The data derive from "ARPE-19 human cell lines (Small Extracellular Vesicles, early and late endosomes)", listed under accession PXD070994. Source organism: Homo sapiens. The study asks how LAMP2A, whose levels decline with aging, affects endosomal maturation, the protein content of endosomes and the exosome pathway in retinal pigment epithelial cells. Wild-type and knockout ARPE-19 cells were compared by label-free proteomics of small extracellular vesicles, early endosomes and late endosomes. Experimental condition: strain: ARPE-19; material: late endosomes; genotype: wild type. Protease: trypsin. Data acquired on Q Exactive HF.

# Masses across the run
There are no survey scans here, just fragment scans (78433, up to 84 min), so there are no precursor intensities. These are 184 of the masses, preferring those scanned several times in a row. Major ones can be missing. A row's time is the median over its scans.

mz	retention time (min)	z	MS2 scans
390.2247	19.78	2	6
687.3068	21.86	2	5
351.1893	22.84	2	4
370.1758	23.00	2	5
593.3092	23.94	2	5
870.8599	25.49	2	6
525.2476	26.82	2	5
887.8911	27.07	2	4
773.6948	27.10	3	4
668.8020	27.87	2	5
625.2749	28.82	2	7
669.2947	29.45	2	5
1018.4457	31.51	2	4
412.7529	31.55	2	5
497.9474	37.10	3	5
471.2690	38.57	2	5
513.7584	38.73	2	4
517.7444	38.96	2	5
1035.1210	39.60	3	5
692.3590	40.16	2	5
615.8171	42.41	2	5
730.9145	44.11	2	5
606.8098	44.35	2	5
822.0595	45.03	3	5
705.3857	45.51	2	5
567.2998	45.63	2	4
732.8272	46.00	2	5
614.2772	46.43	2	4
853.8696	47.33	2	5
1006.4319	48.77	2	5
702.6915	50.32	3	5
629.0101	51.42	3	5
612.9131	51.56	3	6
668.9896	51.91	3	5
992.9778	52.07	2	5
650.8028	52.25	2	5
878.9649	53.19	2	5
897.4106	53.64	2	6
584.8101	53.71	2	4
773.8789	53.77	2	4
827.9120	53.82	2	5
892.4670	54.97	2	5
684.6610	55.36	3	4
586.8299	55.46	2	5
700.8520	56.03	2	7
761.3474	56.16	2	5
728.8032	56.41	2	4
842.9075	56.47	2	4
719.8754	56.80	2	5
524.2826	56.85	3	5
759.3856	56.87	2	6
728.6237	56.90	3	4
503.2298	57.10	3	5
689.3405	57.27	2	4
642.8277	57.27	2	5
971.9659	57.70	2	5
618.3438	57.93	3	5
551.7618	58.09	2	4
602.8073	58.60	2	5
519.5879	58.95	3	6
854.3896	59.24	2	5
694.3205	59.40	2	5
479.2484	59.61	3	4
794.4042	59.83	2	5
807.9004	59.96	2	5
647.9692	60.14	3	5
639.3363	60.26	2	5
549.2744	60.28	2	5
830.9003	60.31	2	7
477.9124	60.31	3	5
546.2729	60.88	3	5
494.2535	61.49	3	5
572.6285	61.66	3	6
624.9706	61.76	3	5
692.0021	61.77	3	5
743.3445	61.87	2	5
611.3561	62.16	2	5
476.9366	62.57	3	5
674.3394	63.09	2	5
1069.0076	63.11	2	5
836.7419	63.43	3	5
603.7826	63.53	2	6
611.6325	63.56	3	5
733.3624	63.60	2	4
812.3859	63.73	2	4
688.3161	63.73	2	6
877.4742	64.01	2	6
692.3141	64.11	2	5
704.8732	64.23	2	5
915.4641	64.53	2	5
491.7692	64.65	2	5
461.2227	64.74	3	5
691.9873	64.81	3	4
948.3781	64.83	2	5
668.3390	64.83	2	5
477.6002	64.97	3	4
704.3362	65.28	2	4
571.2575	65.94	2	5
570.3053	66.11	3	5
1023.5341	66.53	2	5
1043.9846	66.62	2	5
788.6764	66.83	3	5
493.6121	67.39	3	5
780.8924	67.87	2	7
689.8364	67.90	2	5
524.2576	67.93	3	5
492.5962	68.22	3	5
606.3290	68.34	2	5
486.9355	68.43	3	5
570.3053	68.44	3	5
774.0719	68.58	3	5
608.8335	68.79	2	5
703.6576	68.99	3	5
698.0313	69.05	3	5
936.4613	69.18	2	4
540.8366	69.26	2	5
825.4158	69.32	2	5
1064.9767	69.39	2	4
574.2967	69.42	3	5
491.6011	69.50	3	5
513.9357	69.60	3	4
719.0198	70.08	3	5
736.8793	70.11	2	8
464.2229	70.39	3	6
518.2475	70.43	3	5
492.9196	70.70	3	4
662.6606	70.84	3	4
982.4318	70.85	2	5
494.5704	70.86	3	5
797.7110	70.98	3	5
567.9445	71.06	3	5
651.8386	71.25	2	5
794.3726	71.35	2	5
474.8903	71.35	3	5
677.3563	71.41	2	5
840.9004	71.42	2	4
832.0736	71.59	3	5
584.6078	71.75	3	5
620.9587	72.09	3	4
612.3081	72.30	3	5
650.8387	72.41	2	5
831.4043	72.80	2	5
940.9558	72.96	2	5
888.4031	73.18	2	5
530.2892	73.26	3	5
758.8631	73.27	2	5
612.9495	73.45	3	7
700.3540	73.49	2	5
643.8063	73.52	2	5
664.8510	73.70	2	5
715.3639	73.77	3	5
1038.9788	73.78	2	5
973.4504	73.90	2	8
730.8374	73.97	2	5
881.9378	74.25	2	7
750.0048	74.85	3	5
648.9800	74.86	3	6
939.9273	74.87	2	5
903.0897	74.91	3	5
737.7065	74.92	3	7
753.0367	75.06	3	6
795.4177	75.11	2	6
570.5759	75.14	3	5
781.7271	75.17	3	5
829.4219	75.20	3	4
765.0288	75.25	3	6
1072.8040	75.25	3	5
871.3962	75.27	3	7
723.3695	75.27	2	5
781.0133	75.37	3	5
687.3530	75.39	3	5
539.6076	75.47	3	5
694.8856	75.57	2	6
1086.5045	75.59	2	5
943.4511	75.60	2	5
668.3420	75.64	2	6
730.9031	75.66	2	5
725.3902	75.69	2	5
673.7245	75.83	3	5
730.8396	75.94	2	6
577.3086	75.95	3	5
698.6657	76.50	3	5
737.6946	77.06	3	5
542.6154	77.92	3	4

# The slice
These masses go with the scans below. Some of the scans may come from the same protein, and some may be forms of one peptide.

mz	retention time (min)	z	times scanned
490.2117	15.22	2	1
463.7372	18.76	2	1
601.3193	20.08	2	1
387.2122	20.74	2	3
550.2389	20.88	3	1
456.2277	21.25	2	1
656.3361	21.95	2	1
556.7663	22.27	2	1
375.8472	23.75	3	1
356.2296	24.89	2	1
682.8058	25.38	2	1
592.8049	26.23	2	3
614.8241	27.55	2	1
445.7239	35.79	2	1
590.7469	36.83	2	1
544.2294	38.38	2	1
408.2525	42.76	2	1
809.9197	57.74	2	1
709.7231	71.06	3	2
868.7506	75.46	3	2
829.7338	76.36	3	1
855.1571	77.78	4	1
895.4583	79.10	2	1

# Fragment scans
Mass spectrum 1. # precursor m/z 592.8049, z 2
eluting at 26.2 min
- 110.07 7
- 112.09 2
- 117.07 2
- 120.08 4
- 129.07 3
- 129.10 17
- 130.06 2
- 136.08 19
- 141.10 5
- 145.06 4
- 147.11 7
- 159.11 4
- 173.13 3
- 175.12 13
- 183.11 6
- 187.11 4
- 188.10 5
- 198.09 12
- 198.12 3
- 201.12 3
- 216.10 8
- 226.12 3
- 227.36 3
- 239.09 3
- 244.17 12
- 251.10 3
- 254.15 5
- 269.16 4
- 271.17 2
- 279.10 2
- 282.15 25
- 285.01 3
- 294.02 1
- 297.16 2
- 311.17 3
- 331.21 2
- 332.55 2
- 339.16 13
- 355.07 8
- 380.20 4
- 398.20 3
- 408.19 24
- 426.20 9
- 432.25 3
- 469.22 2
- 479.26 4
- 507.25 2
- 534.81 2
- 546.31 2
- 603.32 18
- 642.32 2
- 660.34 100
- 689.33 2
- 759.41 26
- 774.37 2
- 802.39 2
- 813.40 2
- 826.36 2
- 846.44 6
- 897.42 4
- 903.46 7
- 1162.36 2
Putative IDs:
1) [-17.0265]-QVAGSVGGNTGVR | almost certain, 99%
Source protein: Transmembrane protein 132A (TMEM132A, Q24JP5)
Peak labels: R-NH3 immonium at 112.09, int GS-CO at 117.07, int AG at 129.07, int GS at 145.06, int SV-CO at 159.11, y1 at 175.12, a2 at 183.11, int SV at 187.11, int NT-CO at 188.10, int NT-H2O at 198.09, int NT at 216.10, a3 at 254.15, b3 at 282.15, a4 at 311.17, y3 at 331.21, b4 at 339.16, a5 at 398.20, b5-H2O at 408.19, b5 at 426.20, y4 at 432.25, b6-H2O at 507.25, y5 at 546.31, y6 at 603.32, y7 at 660.34, y8 at 759.41, y9 at 846.44, y10 at 903.46

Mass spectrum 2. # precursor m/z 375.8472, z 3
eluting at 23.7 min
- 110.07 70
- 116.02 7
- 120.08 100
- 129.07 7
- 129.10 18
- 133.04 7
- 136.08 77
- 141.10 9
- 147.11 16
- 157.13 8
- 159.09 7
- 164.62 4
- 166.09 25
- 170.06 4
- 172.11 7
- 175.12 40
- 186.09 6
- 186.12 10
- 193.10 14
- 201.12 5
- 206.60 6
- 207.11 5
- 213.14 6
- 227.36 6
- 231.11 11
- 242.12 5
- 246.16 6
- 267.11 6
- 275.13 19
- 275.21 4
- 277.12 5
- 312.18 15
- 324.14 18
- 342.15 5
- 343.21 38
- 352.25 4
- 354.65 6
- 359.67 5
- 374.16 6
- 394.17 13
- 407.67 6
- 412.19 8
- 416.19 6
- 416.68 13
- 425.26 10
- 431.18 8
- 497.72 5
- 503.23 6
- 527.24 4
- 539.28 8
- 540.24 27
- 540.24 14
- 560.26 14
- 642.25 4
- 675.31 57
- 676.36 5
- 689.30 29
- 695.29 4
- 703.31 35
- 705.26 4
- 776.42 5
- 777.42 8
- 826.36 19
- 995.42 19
Putative IDs:
1) LWHEGC[+57.0215]PAR | almost certain, 99%
Source protein: Protein crumbs homolog 2 (CRB2, Q5IJ48)
Peak labels: H immonium at 110.07, C(cam) immonium at 133.04, W immonium at 159.09, y3²⁺ at 172.11, y1 at 175.12, y2 at 246.16, y3 at 343.21, y8-H2O²⁺ at 497.72, y4 at 503.23, y5 at 560.26, y6 at 689.30, y7 at 826.36, y8-NH3 at 995.42

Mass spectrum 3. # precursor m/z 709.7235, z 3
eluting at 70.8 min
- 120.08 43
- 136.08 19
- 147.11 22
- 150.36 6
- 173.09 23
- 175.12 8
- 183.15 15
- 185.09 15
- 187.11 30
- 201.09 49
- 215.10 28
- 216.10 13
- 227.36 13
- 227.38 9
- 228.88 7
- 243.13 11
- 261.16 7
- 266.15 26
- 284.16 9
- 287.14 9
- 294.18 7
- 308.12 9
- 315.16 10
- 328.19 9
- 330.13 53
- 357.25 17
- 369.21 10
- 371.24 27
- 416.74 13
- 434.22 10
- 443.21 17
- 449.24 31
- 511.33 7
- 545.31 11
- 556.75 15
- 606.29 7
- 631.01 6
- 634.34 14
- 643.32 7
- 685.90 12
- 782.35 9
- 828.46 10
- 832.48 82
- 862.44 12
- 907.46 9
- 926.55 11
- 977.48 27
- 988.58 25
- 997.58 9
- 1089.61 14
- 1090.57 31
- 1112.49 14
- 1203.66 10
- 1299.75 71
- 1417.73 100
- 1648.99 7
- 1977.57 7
Putative IDs:
1) AEELVNTAPLTGVPQHVPVR | almost certain, 99%
Source protein: Transmembrane protein 132A (TMEM132A, Q24JP5)
Peak labels: a2 at 173.09, y1 at 175.12, b2 at 201.09, int NTA at 287.14, int VNT at 315.16, b3 at 330.13, int PLTG at 369.21, y3 at 371.24, y7²⁺ at 416.74, b4 at 443.21, y10²⁺ at 545.31, y13²⁺ at 685.90, y7 at 832.48, y9 at 988.58, y10 at 1089.61, y12 at 1299.75
Likely also present: DVILDDLSLTGEK/2 at m/z 709.38, with y1 at 147.11, b2 at 215.10, b3 at 328.19, y4 at 434.22, y6 at 634.34, y9 at 977.48, y10 at 1090.57

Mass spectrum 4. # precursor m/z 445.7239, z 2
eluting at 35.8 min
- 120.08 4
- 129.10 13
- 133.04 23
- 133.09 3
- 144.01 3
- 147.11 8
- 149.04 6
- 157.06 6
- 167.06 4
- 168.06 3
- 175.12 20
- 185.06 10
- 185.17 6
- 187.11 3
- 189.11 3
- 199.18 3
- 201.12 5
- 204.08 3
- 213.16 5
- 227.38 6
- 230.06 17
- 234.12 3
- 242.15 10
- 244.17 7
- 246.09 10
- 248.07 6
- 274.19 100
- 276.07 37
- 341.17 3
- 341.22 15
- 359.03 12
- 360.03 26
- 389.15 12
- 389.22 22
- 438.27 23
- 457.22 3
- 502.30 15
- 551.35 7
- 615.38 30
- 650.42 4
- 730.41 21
Putative IDs:
1) C[+57.0215]DLIDVR | almost certain, 99%
Source protein: Ras-related protein Rab-22A (RAB22A, Q9UL26)
Peak labels: a1 at 133.04, y1 at 175.12, a2 at 248.07, y2 at 274.19, b2 at 276.07, b3 at 389.15, y3 at 389.22, y4 at 502.30, y5 at 615.38, y6 at 730.41
Likely also present: AGLVLPPPK/2 at m/z 446.29, with y1 at 147.11, b3 at 242.15, y2 at 244.17, b4 at 341.22, y4 at 438.27, b6 at 551.35

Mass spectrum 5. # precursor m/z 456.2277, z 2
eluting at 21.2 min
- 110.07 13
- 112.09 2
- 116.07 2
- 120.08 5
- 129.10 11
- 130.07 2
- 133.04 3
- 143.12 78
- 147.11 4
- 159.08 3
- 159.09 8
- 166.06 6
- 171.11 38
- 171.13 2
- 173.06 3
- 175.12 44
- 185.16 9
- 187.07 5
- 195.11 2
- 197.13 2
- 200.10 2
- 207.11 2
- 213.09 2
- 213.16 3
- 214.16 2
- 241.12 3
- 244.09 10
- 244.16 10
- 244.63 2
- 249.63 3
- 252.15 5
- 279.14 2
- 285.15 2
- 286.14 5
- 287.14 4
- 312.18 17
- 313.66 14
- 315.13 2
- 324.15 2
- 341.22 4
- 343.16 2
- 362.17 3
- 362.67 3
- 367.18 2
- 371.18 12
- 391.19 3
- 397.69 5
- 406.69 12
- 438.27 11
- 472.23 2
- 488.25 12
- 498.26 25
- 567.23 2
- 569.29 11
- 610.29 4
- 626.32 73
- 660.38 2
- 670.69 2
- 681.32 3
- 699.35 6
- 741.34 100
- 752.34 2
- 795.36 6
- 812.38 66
Putative IDs:
1) VADGAWHR | almost certain, 99%
Source protein: Protein crumbs homolog 2 (CRB2, Q5IJ48)
Peak labels: H immonium at 110.07, R-NH3 immonium at 112.09, a2 at 143.12, int AD-CO at 159.08, W immonium at 159.09, b2 at 171.11, int DG at 173.06, y1 at 175.12, int AD at 187.07, int ADG at 244.09, y4²⁺ at 285.15, b3 at 286.14, y2 at 312.18, y5²⁺ at 313.66, int WH at 324.15, b4 at 343.16, y6-H2O²⁺ at 362.17, y6²⁺ at 371.18, y7-H2O²⁺ at 397.69, y7²⁺ at 406.69, y3 at 498.26, y4 at 569.29, y5 at 626.32, y6 at 741.34, y7 at 812.38

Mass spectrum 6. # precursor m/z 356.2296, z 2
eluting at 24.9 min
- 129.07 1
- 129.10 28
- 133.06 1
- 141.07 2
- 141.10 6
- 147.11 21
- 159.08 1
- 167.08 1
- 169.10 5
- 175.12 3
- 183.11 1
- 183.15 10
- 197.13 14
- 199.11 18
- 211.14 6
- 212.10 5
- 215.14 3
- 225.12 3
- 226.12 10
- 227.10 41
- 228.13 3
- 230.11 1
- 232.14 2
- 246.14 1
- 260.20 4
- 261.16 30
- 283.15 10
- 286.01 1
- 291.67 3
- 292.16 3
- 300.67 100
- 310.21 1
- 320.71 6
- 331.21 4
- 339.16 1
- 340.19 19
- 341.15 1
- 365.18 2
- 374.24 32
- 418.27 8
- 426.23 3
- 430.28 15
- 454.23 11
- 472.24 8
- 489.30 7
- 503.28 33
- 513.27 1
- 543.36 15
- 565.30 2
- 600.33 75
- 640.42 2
Putative IDs:
1) APLVVGR | highly likely, 90%
Source protein: Glycosaminoglycan xylosylkinase (FAM20B, O75063)
Peak labels: a2 at 141.10, b2 at 169.10, y1 at 175.12, y2 at 232.14, y6²⁺ at 320.71, y3 at 331.21, y4 at 430.28, y5 at 543.36
Likely also present: IPELGGK/2 at m/z 357.21, with y1 at 147.11, b2 at 211.14, y3 at 261.16, b3 at 340.19, y4 at 374.24, y5 at 503.28, y6 at 600.33

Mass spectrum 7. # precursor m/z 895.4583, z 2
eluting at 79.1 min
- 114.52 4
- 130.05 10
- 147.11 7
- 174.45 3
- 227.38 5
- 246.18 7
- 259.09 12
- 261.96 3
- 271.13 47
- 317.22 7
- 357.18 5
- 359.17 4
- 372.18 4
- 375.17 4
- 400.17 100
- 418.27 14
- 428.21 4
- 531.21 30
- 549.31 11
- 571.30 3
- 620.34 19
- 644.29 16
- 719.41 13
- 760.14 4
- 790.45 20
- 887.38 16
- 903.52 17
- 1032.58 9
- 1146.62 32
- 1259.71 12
Putative IDs:
1) [+27.9949]-LEEMINELAVAMTAVK | highly likely, 90%
Source protein: Transmembrane emp24 domain-containing protein 2 (TMED2, Q15363)
Peak labels: y1 at 147.11, y2 at 246.18, int EE at 259.09, b2 at 271.13, y3 at 317.22, int INE at 357.18, int MIN at 359.17, a3 at 372.18, int AMTA at 375.17, b3 at 400.17, y4 at 418.27, int NELA at 428.21, b4 at 531.21, y5 at 549.31, y6 at 620.34, b5 at 644.29, y7 at 719.41, y8 at 790.45, b7 at 887.38, y9 at 903.52, y10 at 1032.58, y11 at 1146.62, y12 at 1259.71

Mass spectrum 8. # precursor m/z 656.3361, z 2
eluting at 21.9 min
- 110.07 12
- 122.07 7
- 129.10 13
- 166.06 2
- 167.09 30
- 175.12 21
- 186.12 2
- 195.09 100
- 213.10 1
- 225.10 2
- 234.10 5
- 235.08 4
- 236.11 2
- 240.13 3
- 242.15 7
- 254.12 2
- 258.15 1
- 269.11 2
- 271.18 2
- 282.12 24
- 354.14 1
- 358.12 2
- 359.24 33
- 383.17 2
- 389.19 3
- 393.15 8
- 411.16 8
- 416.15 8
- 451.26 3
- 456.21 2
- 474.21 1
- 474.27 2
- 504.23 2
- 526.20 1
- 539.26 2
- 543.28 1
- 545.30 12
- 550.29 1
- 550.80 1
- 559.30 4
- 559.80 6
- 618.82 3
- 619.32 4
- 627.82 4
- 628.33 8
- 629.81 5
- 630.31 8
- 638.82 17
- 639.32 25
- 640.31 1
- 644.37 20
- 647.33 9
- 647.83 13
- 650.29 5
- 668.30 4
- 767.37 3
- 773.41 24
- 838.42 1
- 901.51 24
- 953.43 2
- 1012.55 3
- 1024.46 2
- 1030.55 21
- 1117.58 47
Putative IDs:
1) GHSEKEVADAIR | almost certain, 99%
Source protein: 45 kDa calcium-binding protein (SDF4, Q9BRK5)
Peak labels: H immonium at 110.07, a2 at 167.09, y1 at 175.12, b2 at 195.09, int HS at 225.10, int EK-H2O at 240.13, a3 at 254.12, int EK at 258.15, y2-NH3 at 271.18, b3 at 282.12, int HSE at 354.14, y3 at 359.24, a4 at 383.17, b4-H2O at 393.15, b4 at 411.16, y8²⁺ at 451.26, b10-NH3²⁺ at 504.23, b5 at 539.26, y5 at 545.30, y10-H2O²⁺ at 550.29, y10²⁺ at 559.30, y11-H2O²⁺ at 618.82, y11-H2O²⁺ M+1 at 619.32, y11²⁺ at 627.82, a6 at 640.31, y6 at 644.37, parent-H2O²⁺ at 647.33, parent-H2O²⁺ M+1 at 647.83, b6-H2O at 650.29, b6 at 668.30, b7 at 767.37, y7 at 773.41, y8 at 901.51, b9 at 953.43, y9-H2O at 1012.55, b10 at 1024.46, y9 at 1030.55, y10 at 1117.58

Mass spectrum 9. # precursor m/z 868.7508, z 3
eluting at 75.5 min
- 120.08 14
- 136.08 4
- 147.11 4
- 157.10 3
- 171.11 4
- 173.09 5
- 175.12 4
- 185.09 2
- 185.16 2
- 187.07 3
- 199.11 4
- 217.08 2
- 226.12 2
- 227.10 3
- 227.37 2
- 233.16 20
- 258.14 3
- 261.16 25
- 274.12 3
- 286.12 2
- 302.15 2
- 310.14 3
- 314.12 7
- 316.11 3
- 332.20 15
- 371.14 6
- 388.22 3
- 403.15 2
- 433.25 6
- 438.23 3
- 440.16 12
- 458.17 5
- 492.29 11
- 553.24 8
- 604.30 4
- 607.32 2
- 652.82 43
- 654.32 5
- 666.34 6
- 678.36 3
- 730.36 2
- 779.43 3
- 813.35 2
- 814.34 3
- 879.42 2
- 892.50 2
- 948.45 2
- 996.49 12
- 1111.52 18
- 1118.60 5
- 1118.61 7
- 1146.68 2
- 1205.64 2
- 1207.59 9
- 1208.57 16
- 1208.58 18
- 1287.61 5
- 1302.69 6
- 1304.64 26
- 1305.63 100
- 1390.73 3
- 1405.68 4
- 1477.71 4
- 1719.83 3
Putative IDs:
1) C[+39.9949]AVGSILSEGEESPSPELIDLYQK | about even, 40%
Source protein: Testis-expressed protein 264 (TEX264, Q9Y6I9), if the peptide is right
Peak labels: Y immonium at 136.08, y1 at 147.11, y2-NH3 at 258.14, a3 at 286.12, b3 at 314.12, b4 at 371.14, y3 at 438.23, b5-H2O at 440.16, b5 at 458.17, b6-H2O at 553.24, y5 at 666.34, y6 at 779.43, y7 at 892.50, y9 at 1118.61, y10 at 1205.64, y11 at 1302.69

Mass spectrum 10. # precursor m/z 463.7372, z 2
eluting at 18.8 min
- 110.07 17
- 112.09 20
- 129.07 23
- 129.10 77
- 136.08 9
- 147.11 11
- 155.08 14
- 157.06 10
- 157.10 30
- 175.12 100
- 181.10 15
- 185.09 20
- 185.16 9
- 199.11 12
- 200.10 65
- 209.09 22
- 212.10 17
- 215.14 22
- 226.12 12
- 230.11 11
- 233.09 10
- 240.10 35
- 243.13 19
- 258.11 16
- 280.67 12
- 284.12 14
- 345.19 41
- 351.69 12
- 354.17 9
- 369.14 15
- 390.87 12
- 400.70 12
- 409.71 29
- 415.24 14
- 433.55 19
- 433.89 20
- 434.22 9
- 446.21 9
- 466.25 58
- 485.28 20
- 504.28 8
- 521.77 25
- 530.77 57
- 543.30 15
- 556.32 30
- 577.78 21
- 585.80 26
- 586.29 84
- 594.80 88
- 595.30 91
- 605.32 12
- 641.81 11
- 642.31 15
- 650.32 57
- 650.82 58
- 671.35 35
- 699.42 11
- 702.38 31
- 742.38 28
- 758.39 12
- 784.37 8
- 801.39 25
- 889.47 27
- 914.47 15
Putative IDs:
1) SPADAGPVGR | almost certain, 99%
Source protein: Reelin (RELN, P78509)
Peak labels: R-NH3 immonium at 112.09, a2 at 157.10, y1 at 175.12, b2 at 185.09, y5 at 485.28, y6 at 556.32, y7 at 671.35, y8 at 742.38

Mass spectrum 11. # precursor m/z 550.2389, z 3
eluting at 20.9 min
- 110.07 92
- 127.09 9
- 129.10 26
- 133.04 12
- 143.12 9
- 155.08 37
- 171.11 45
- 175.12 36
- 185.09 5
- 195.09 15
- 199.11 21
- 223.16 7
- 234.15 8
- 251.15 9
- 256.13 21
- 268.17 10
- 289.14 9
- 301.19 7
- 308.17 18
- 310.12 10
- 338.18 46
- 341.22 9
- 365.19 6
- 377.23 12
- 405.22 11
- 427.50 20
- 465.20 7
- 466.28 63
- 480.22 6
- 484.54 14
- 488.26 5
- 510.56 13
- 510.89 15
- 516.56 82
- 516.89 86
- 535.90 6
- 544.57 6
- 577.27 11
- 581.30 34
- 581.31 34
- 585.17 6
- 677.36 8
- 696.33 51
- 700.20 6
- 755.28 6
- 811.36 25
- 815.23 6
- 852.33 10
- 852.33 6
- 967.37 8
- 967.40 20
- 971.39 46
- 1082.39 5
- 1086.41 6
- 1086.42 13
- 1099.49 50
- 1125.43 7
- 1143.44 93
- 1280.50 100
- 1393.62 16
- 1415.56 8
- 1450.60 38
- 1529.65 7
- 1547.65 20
Putative IDs:
1) TPGLHGDC[+57.0215]DDDKYR | almost certain, 99%
Source protein: Zinc finger protein-like 1 (ZFPL1, O95159)
Peak labels: H immonium at 110.07, int PG-CO at 127.09, C(cam) immonium at 133.04, int PG at 155.08, a2 at 171.11, y1 at 175.12, int HG at 195.09, b2 at 199.11, int LH-CO at 223.16, int LH at 251.15, b3 at 256.13, int PGL at 268.17, int GLH at 308.17, int HGD at 310.12, y2 at 338.18, int PGLH at 405.22, y11³⁺ at 465.20, y3 at 466.28, b5-H2O at 488.26, y13³⁺ at 516.56, y13³⁺ M+1 at 516.89, int PGLHGD at 577.27, y4 at 581.30, y5 at 696.33, y6 at 811.36, y7 at 971.39, y8 at 1086.41, y9-H2O at 1125.43, y9 at 1143.44, y10 at 1280.50, y12 at 1450.60, y13-H2O at 1529.65, y13 at 1547.65

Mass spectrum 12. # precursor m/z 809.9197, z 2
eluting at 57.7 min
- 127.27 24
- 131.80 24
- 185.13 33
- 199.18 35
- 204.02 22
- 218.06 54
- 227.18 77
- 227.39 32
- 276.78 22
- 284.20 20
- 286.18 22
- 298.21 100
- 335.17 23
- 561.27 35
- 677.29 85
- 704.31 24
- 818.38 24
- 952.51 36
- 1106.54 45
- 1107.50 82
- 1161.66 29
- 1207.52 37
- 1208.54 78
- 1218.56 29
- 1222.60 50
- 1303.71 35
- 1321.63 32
Putative IDs:
1) LLAETAGMIGVQEMR | about even, 50%
2) LLALTSSDLGC[+57.0215]QPSR selected as M+1 | less likely, 20%
The evidence is split between these peptides.
Source protein: Calcium-binding protein 5 (CABP5, Q9NP86), if the peptide is right
Peak labels for the leading candidate: a2 at 199.18, b2 at 227.18, b3 at 298.21, y12 at 1321.63

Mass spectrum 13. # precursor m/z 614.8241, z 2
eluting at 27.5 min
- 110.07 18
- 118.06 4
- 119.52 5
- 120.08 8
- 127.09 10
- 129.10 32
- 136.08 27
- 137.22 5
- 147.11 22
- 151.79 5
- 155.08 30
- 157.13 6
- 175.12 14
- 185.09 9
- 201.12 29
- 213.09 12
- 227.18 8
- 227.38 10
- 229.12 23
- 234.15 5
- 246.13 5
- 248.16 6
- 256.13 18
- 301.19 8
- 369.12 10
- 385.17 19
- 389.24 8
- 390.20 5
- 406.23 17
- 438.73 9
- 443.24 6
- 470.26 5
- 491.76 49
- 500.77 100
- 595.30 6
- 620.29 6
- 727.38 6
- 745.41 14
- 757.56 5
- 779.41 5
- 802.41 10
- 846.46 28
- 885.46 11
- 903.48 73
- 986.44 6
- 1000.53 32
Putative IDs:
1) LDPGTEPLGTTK | almost certain, 99%
Source protein: Testis-expressed protein 264 (TEX264, Q9Y6I9)
Peak labels: int PG-CO at 127.09, y1-H2O at 129.10, y1 at 147.11, int PG at 155.08, int DP-CO at 185.09, a2 at 201.12, int DP at 213.09, b2 at 229.12, y2 at 248.16, int PGT at 256.13, int PGTE at 385.17, y4 at 406.23, y9-H2O²⁺ at 443.24, int PLGTT at 470.26, y10-H2O²⁺ at 491.76, y10²⁺ at 500.77, y7 at 745.41, y8 at 846.46, y9-H2O at 885.46, y9 at 903.48, y10 at 1000.53

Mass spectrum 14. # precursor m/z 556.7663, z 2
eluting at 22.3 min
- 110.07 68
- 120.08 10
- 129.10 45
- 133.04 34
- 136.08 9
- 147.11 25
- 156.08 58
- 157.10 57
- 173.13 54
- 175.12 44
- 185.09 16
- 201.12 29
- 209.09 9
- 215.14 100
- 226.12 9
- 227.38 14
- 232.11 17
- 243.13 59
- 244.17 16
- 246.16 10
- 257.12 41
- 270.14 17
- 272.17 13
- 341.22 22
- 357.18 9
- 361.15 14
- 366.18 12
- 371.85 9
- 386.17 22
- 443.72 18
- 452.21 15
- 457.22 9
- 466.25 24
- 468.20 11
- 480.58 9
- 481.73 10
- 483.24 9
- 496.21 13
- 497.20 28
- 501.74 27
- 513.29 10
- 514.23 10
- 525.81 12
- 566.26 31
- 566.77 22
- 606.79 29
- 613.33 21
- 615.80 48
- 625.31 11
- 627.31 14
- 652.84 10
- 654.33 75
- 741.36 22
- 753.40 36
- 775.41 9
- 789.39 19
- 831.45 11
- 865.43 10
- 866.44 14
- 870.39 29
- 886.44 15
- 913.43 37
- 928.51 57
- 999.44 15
Putative IDs:
1) LEENLQETH | almost certain, 99%
Source protein: Solute carrier family 35 member F2 (SLC35F2, Q8IXU6)
Peak labels: H immonium at 110.07, y1 at 156.08, a2 at 215.14, b2 at 243.13, y2 at 257.12, y3 at 386.17, b4-H2O at 468.20, y4-H2O at 496.21, y4-NH3 at 497.20, y4 at 514.23, y5 at 627.31, y6 at 741.36, y7 at 870.39, y8 at 999.44

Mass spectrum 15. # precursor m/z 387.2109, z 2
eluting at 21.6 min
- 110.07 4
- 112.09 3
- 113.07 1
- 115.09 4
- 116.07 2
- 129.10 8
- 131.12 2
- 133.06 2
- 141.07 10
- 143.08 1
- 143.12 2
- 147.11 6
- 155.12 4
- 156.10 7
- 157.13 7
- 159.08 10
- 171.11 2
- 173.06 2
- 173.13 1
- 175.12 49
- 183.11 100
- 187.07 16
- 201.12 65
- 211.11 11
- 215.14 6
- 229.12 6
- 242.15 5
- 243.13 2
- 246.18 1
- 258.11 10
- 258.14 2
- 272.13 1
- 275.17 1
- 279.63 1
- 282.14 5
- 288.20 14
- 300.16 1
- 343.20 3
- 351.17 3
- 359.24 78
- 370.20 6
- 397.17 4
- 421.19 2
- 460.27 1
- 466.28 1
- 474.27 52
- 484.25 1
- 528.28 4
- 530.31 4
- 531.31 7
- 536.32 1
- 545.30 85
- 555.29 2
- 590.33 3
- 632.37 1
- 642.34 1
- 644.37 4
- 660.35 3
Against scan 8, this peptide measures about 538.25 Da lighter. Recurring here: that scan's y1, y3, y5 and y6. Moved by the same mass: that scan's b7 to 229.12 (b2 here).
Putative IDs:
1) EVADAIR | almost certain, 99%
Source protein: 45 kDa calcium-binding protein (SDF4, Q9BRK5)
Peak labels: R-NH3 immonium at 112.09, int VA-CO at 143.12, int AD-CO at 159.08, int VA at 171.11, y1 at 175.12, int AD at 187.07, a2 at 201.12, b2-H2O at 211.11, b2 at 229.12, int ADA at 258.11, b3-H2O at 282.14, y2 at 288.20, b3 at 300.16, y3 at 359.24, b4-H2O at 397.17, y4 at 474.27, y5 at 545.30, y6 at 644.37

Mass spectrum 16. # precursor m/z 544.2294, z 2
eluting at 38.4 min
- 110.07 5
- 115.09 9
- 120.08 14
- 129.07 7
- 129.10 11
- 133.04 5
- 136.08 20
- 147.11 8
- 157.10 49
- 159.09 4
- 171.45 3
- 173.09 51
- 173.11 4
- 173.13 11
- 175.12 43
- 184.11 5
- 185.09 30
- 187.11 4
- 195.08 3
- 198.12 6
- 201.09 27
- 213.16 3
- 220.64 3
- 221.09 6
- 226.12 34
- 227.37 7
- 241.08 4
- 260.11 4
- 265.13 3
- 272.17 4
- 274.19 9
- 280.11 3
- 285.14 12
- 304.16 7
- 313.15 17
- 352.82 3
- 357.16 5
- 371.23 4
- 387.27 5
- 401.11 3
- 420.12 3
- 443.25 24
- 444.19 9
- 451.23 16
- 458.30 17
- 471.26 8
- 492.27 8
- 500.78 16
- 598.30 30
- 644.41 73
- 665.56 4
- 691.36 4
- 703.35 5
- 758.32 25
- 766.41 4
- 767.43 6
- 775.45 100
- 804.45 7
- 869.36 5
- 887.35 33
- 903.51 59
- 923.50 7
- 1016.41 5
Putative IDs:
1) AEEC[+57.0215]FFER | almost certain, 99%
Source protein: Transmembrane emp24 domain-containing protein 2 (TMED2, Q15363)
Peak labels: F immonium at 120.08, C(cam) immonium at 133.04, a2 at 173.09, y1 at 175.12, b2 at 201.09, y2 at 304.16, y6²⁺ at 444.19, y3 at 451.23, y4 at 598.30, y5 at 758.32, y6-H2O at 869.36, y7 at 1016.41

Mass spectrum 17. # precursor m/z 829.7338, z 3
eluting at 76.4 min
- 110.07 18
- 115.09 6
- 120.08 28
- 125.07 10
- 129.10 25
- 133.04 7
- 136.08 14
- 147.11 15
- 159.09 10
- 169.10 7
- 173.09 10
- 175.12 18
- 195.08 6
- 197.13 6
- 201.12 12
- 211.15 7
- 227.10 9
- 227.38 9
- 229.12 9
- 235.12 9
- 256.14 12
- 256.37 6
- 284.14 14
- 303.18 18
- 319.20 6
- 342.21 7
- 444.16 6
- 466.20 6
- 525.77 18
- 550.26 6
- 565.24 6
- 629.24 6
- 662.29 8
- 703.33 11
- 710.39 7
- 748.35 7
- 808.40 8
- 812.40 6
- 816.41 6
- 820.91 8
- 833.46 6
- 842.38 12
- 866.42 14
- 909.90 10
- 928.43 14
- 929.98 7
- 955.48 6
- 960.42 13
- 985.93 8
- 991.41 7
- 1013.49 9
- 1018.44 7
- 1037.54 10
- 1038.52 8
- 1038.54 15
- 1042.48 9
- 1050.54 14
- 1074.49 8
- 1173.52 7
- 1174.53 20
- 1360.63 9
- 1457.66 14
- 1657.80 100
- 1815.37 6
Putative IDs:
1) SAM[+15.9949]AHDPISPVLSDPHLDAVDQR | highly likely, 90%
Source protein: Glycosaminoglycan xylosylkinase (FAM20B, O75063)
Peak labels: H immonium at 110.07, y1 at 175.12, y2 at 303.18, y9²⁺ at 525.77, b6-CH4SO at 565.24, b6 at 629.24, b7-CH4SO at 662.29, y6 at 703.33, parent-CH4SO³⁺ at 808.40, y7 at 816.41, y17²⁺ at 929.98, y9 at 1050.54

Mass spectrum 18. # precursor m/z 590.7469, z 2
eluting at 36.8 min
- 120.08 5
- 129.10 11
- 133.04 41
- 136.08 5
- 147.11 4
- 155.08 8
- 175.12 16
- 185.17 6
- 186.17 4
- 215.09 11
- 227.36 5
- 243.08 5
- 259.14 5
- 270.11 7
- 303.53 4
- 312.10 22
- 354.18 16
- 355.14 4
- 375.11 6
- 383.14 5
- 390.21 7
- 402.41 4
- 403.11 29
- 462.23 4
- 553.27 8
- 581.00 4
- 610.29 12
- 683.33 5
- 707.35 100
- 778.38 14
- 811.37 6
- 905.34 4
Putative IDs:
1) C[+39.9949]VC[+57.0215]APGYGGTR | more likely than not, 75%
Source protein: Protein crumbs homolog 2 (CRB2, Q5IJ48), if the peptide is right
Peak labels: C(cam) immonium at 133.04, Y immonium at 136.08, int PG at 155.08, y1 at 175.12, a2 at 215.09, b2 at 243.08, y2-NH3 at 259.14, y7²⁺ at 354.18, a3 at 375.11, y4 at 390.21, b3 at 403.11, y5 at 553.27, y6 at 610.29, y7 at 707.35, y8 at 778.38

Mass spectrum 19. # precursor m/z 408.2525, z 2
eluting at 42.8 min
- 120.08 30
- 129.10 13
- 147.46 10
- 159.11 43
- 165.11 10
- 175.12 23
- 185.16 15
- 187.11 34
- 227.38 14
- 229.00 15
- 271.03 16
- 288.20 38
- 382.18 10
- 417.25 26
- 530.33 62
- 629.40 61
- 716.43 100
Putative IDs:
1) VSVLELR | almost certain, 99%
Source protein: Transmembrane protein 132A (TMEM132A, Q24JP5)
Peak labels: a2 at 159.11, y1 at 175.12, b2 at 187.11, y2 at 288.20, y3 at 417.25, y4 at 530.33, y5 at 629.40, y6 at 716.43

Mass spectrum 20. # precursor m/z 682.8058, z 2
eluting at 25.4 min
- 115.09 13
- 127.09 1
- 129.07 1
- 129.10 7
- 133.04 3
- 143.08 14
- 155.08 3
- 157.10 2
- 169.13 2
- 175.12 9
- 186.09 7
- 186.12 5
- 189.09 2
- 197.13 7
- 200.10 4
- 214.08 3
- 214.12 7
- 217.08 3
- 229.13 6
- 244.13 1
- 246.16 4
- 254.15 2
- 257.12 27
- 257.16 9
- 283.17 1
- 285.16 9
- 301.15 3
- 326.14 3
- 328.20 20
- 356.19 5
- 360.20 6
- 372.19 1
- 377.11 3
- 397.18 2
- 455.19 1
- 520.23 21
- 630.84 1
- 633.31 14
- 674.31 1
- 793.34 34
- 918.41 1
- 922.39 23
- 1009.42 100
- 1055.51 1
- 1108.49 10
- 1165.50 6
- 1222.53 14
Putative IDs:
1) AAGGVSEC[+57.0215]IC[+57.0215]NAR | almost certain, 99%
Source protein: Protein crumbs homolog 2 (CRB2, Q5IJ48)
Peak labels: a2 at 115.09, int AG at 129.07, int GV-CO at 129.10, C(cam) immonium at 133.04, b2 at 143.08, int GV at 157.10, y1 at 175.12, int NA at 186.09, int SE-CO at 189.09, b3 at 200.10, int GGV at 214.12, int SE at 217.08, y2-NH3 at 229.13, int GVS at 244.13, y2 at 246.16, b4 at 257.12, int AGGV at 285.16, int GGVS at 301.15, a5 at 328.20, b5 at 356.19, y3 at 360.20, int SEC[+57.0215] at 377.11, y6²⁺ at 397.18, y4 at 520.23, y5 at 633.31, y6 at 793.34, y7 at 922.39, y8 at 1009.42, y9 at 1108.49, y10 at 1165.50, y11 at 1222.53

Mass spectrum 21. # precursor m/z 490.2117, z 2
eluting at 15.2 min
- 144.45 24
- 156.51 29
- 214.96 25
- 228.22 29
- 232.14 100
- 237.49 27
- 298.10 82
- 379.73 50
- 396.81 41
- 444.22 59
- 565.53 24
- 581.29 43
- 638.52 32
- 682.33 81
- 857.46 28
Putative IDs:
1) C[+57.0215]HTHPDGR | almost certain, 99%
Source protein: Protein crumbs homolog 2 (CRB2, Q5IJ48)
Peak labels: y2 at 232.14, b2 at 298.10, y4 at 444.22, y5 at 581.29, y6 at 682.33

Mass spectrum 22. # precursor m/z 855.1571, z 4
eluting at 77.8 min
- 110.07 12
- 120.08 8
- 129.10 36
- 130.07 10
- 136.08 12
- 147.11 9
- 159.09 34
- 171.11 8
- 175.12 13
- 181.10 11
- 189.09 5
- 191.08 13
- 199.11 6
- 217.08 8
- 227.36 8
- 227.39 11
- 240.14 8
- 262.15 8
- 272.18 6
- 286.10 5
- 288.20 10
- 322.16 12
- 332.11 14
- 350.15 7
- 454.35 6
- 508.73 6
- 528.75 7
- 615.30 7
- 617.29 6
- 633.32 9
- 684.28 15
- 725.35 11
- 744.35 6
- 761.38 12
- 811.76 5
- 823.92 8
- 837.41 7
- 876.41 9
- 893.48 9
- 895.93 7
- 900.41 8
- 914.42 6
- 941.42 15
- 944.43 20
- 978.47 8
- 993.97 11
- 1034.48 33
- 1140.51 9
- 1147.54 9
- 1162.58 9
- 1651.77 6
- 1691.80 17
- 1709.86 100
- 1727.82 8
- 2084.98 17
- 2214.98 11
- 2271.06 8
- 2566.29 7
Putative IDs:
1) KEPPDSATDPTSPQPHNWVWLGTDQEELSR | highly likely, 90%
Source protein: Transmembrane protein 132A (TMEM132A, Q24JP5)
Peak labels: H immonium at 110.07, W immonium at 159.09, y1 at 175.12, b2-H2O at 240.14, y2 at 262.15, y9-H2O²⁺ at 508.73, y5-H2O at 615.30, y5 at 633.32, b7 at 725.35, y6-NH3 at 744.35, y6 at 761.38, y7 at 876.41, b17²⁺ at 900.41, b9 at 941.42, y9 at 1034.48, y10 at 1147.54, b19 at 2084.98, b20 at 2271.06

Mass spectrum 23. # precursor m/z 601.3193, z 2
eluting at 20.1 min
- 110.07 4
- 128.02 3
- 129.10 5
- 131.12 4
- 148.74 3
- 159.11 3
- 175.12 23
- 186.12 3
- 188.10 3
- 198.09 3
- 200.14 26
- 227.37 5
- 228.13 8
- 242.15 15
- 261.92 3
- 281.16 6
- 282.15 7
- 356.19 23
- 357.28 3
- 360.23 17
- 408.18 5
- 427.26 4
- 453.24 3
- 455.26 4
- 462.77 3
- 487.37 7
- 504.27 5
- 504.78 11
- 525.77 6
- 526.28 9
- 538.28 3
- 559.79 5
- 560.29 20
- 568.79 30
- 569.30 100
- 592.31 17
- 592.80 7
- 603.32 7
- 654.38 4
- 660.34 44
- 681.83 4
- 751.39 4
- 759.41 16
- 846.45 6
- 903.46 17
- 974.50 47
Compared with scan 1, this peptide measures about 17.03 Da heavier. Shared peaks include scan 1's y1, y6, y7, y8, y9 and y10. Moved by the same mass: scan 1's b4 to 356.19.
Putative IDs:
1) QVAGSVGGNTGVR | almost certain, 99%
Source protein: Transmembrane protein 132A (TMEM132A, Q24JP5)
Peak labels: y1 at 175.12, a2 at 200.14, b2 at 228.13, b3-H2O at 281.16, b3-NH3 at 282.15, b4 at 356.19, parent-H2O²⁺ at 592.31, parent-NH3²⁺ at 592.80, y6 at 603.32, y7 at 660.34, y8 at 759.41, y9 at 846.45, y10 at 903.46, y11 at 974.50

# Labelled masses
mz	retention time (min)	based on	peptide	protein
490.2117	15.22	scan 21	C[+57.0215]HTHPDGR	CRB2
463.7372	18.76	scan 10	SPADAGPVGR	RELN
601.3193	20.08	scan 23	QVAGSVGGNTGVR	TMEM132A
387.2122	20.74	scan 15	EVADAIR	SDF4
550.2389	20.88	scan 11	TPGLHGDC[+57.0215]DDDKYR	ZFPL1
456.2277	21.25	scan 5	VADGAWHR	CRB2
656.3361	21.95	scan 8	GHSEKEVADAIR	SDF4
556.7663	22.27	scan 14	LEENLQETH	SLC35F2
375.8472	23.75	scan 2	LWHEGC[+57.0215]PAR	CRB2
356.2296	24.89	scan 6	APLVVGR	FAM20B
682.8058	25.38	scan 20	AAGGVSEC[+57.0215]IC[+57.0215]NAR	CRB2
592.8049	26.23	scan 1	[-17.0265]-QVAGSVGGNTGVR	TMEM132A
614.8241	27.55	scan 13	LDPGTEPLGTTK	TEX264
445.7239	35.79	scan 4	C[+57.0215]DLIDVR	RAB22A
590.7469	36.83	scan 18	C[+39.9949]VC[+57.0215]APGYGGTR (uncertain)	CRB2, if the peptide is right
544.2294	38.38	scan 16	AEEC[+57.0215]FFER	TMED2
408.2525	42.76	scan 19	VSVLELR	TMEM132A
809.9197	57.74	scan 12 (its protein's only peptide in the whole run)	LLAETAGMIGVQEMR (only a guess)	CABP5, if the peptide is right (rests on one peptide)
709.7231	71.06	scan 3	AEELVNTAPLTGVPQHVPVR	TMEM132A
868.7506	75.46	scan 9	C[+39.9949]AVGSILSEGEESPSPELIDLYQK (only a guess)	TEX264, if the peptide is right
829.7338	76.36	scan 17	SAM[+15.9949]AHDPISPVLSDPHLDAVDQR	FAM20B
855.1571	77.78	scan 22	KEPPDSATDPTSPQPHNWVWLGTDQEELSR	TMEM132A
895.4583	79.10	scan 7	[+27.9949]-LEEMINELAVAMTAVK	TMED2

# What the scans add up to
- Scans 1, 3, 19, 22 and 23: 4 peptides of Transmembrane protein 132A (TMEM132A, Q24JP5). These scans cover residues 405-424, 634-640, 796-808 and 878-907 of its 1023 residues.
- Scans 2, 5, 20 and 21: 4 peptides of Protein crumbs homolog 2 (CRB2, Q5IJ48). These scans cover residues 535-543, 951-958, 1108-1115 and 1190-1202 of its 1285 residues. Scan 18 may belong here too.
- Scans 6 and 17: 2 peptides of Glycosaminoglycan xylosylkinase (FAM20B, O75063). These scans cover residues 162-168 and 356-378 of its 409 residues.
- Scans 7 and 16: 2 peptides of Transmembrane emp24 domain-containing protein 2 (TMED2, Q15363). These scans cover residues 29-36 and 130-145 of its 201 residues.
- Scans 8 and 15: 2 peptides of 45 kDa calcium-binding protein (SDF4, Q9BRK5). These scans cover residues 171-182 of its 362 residues.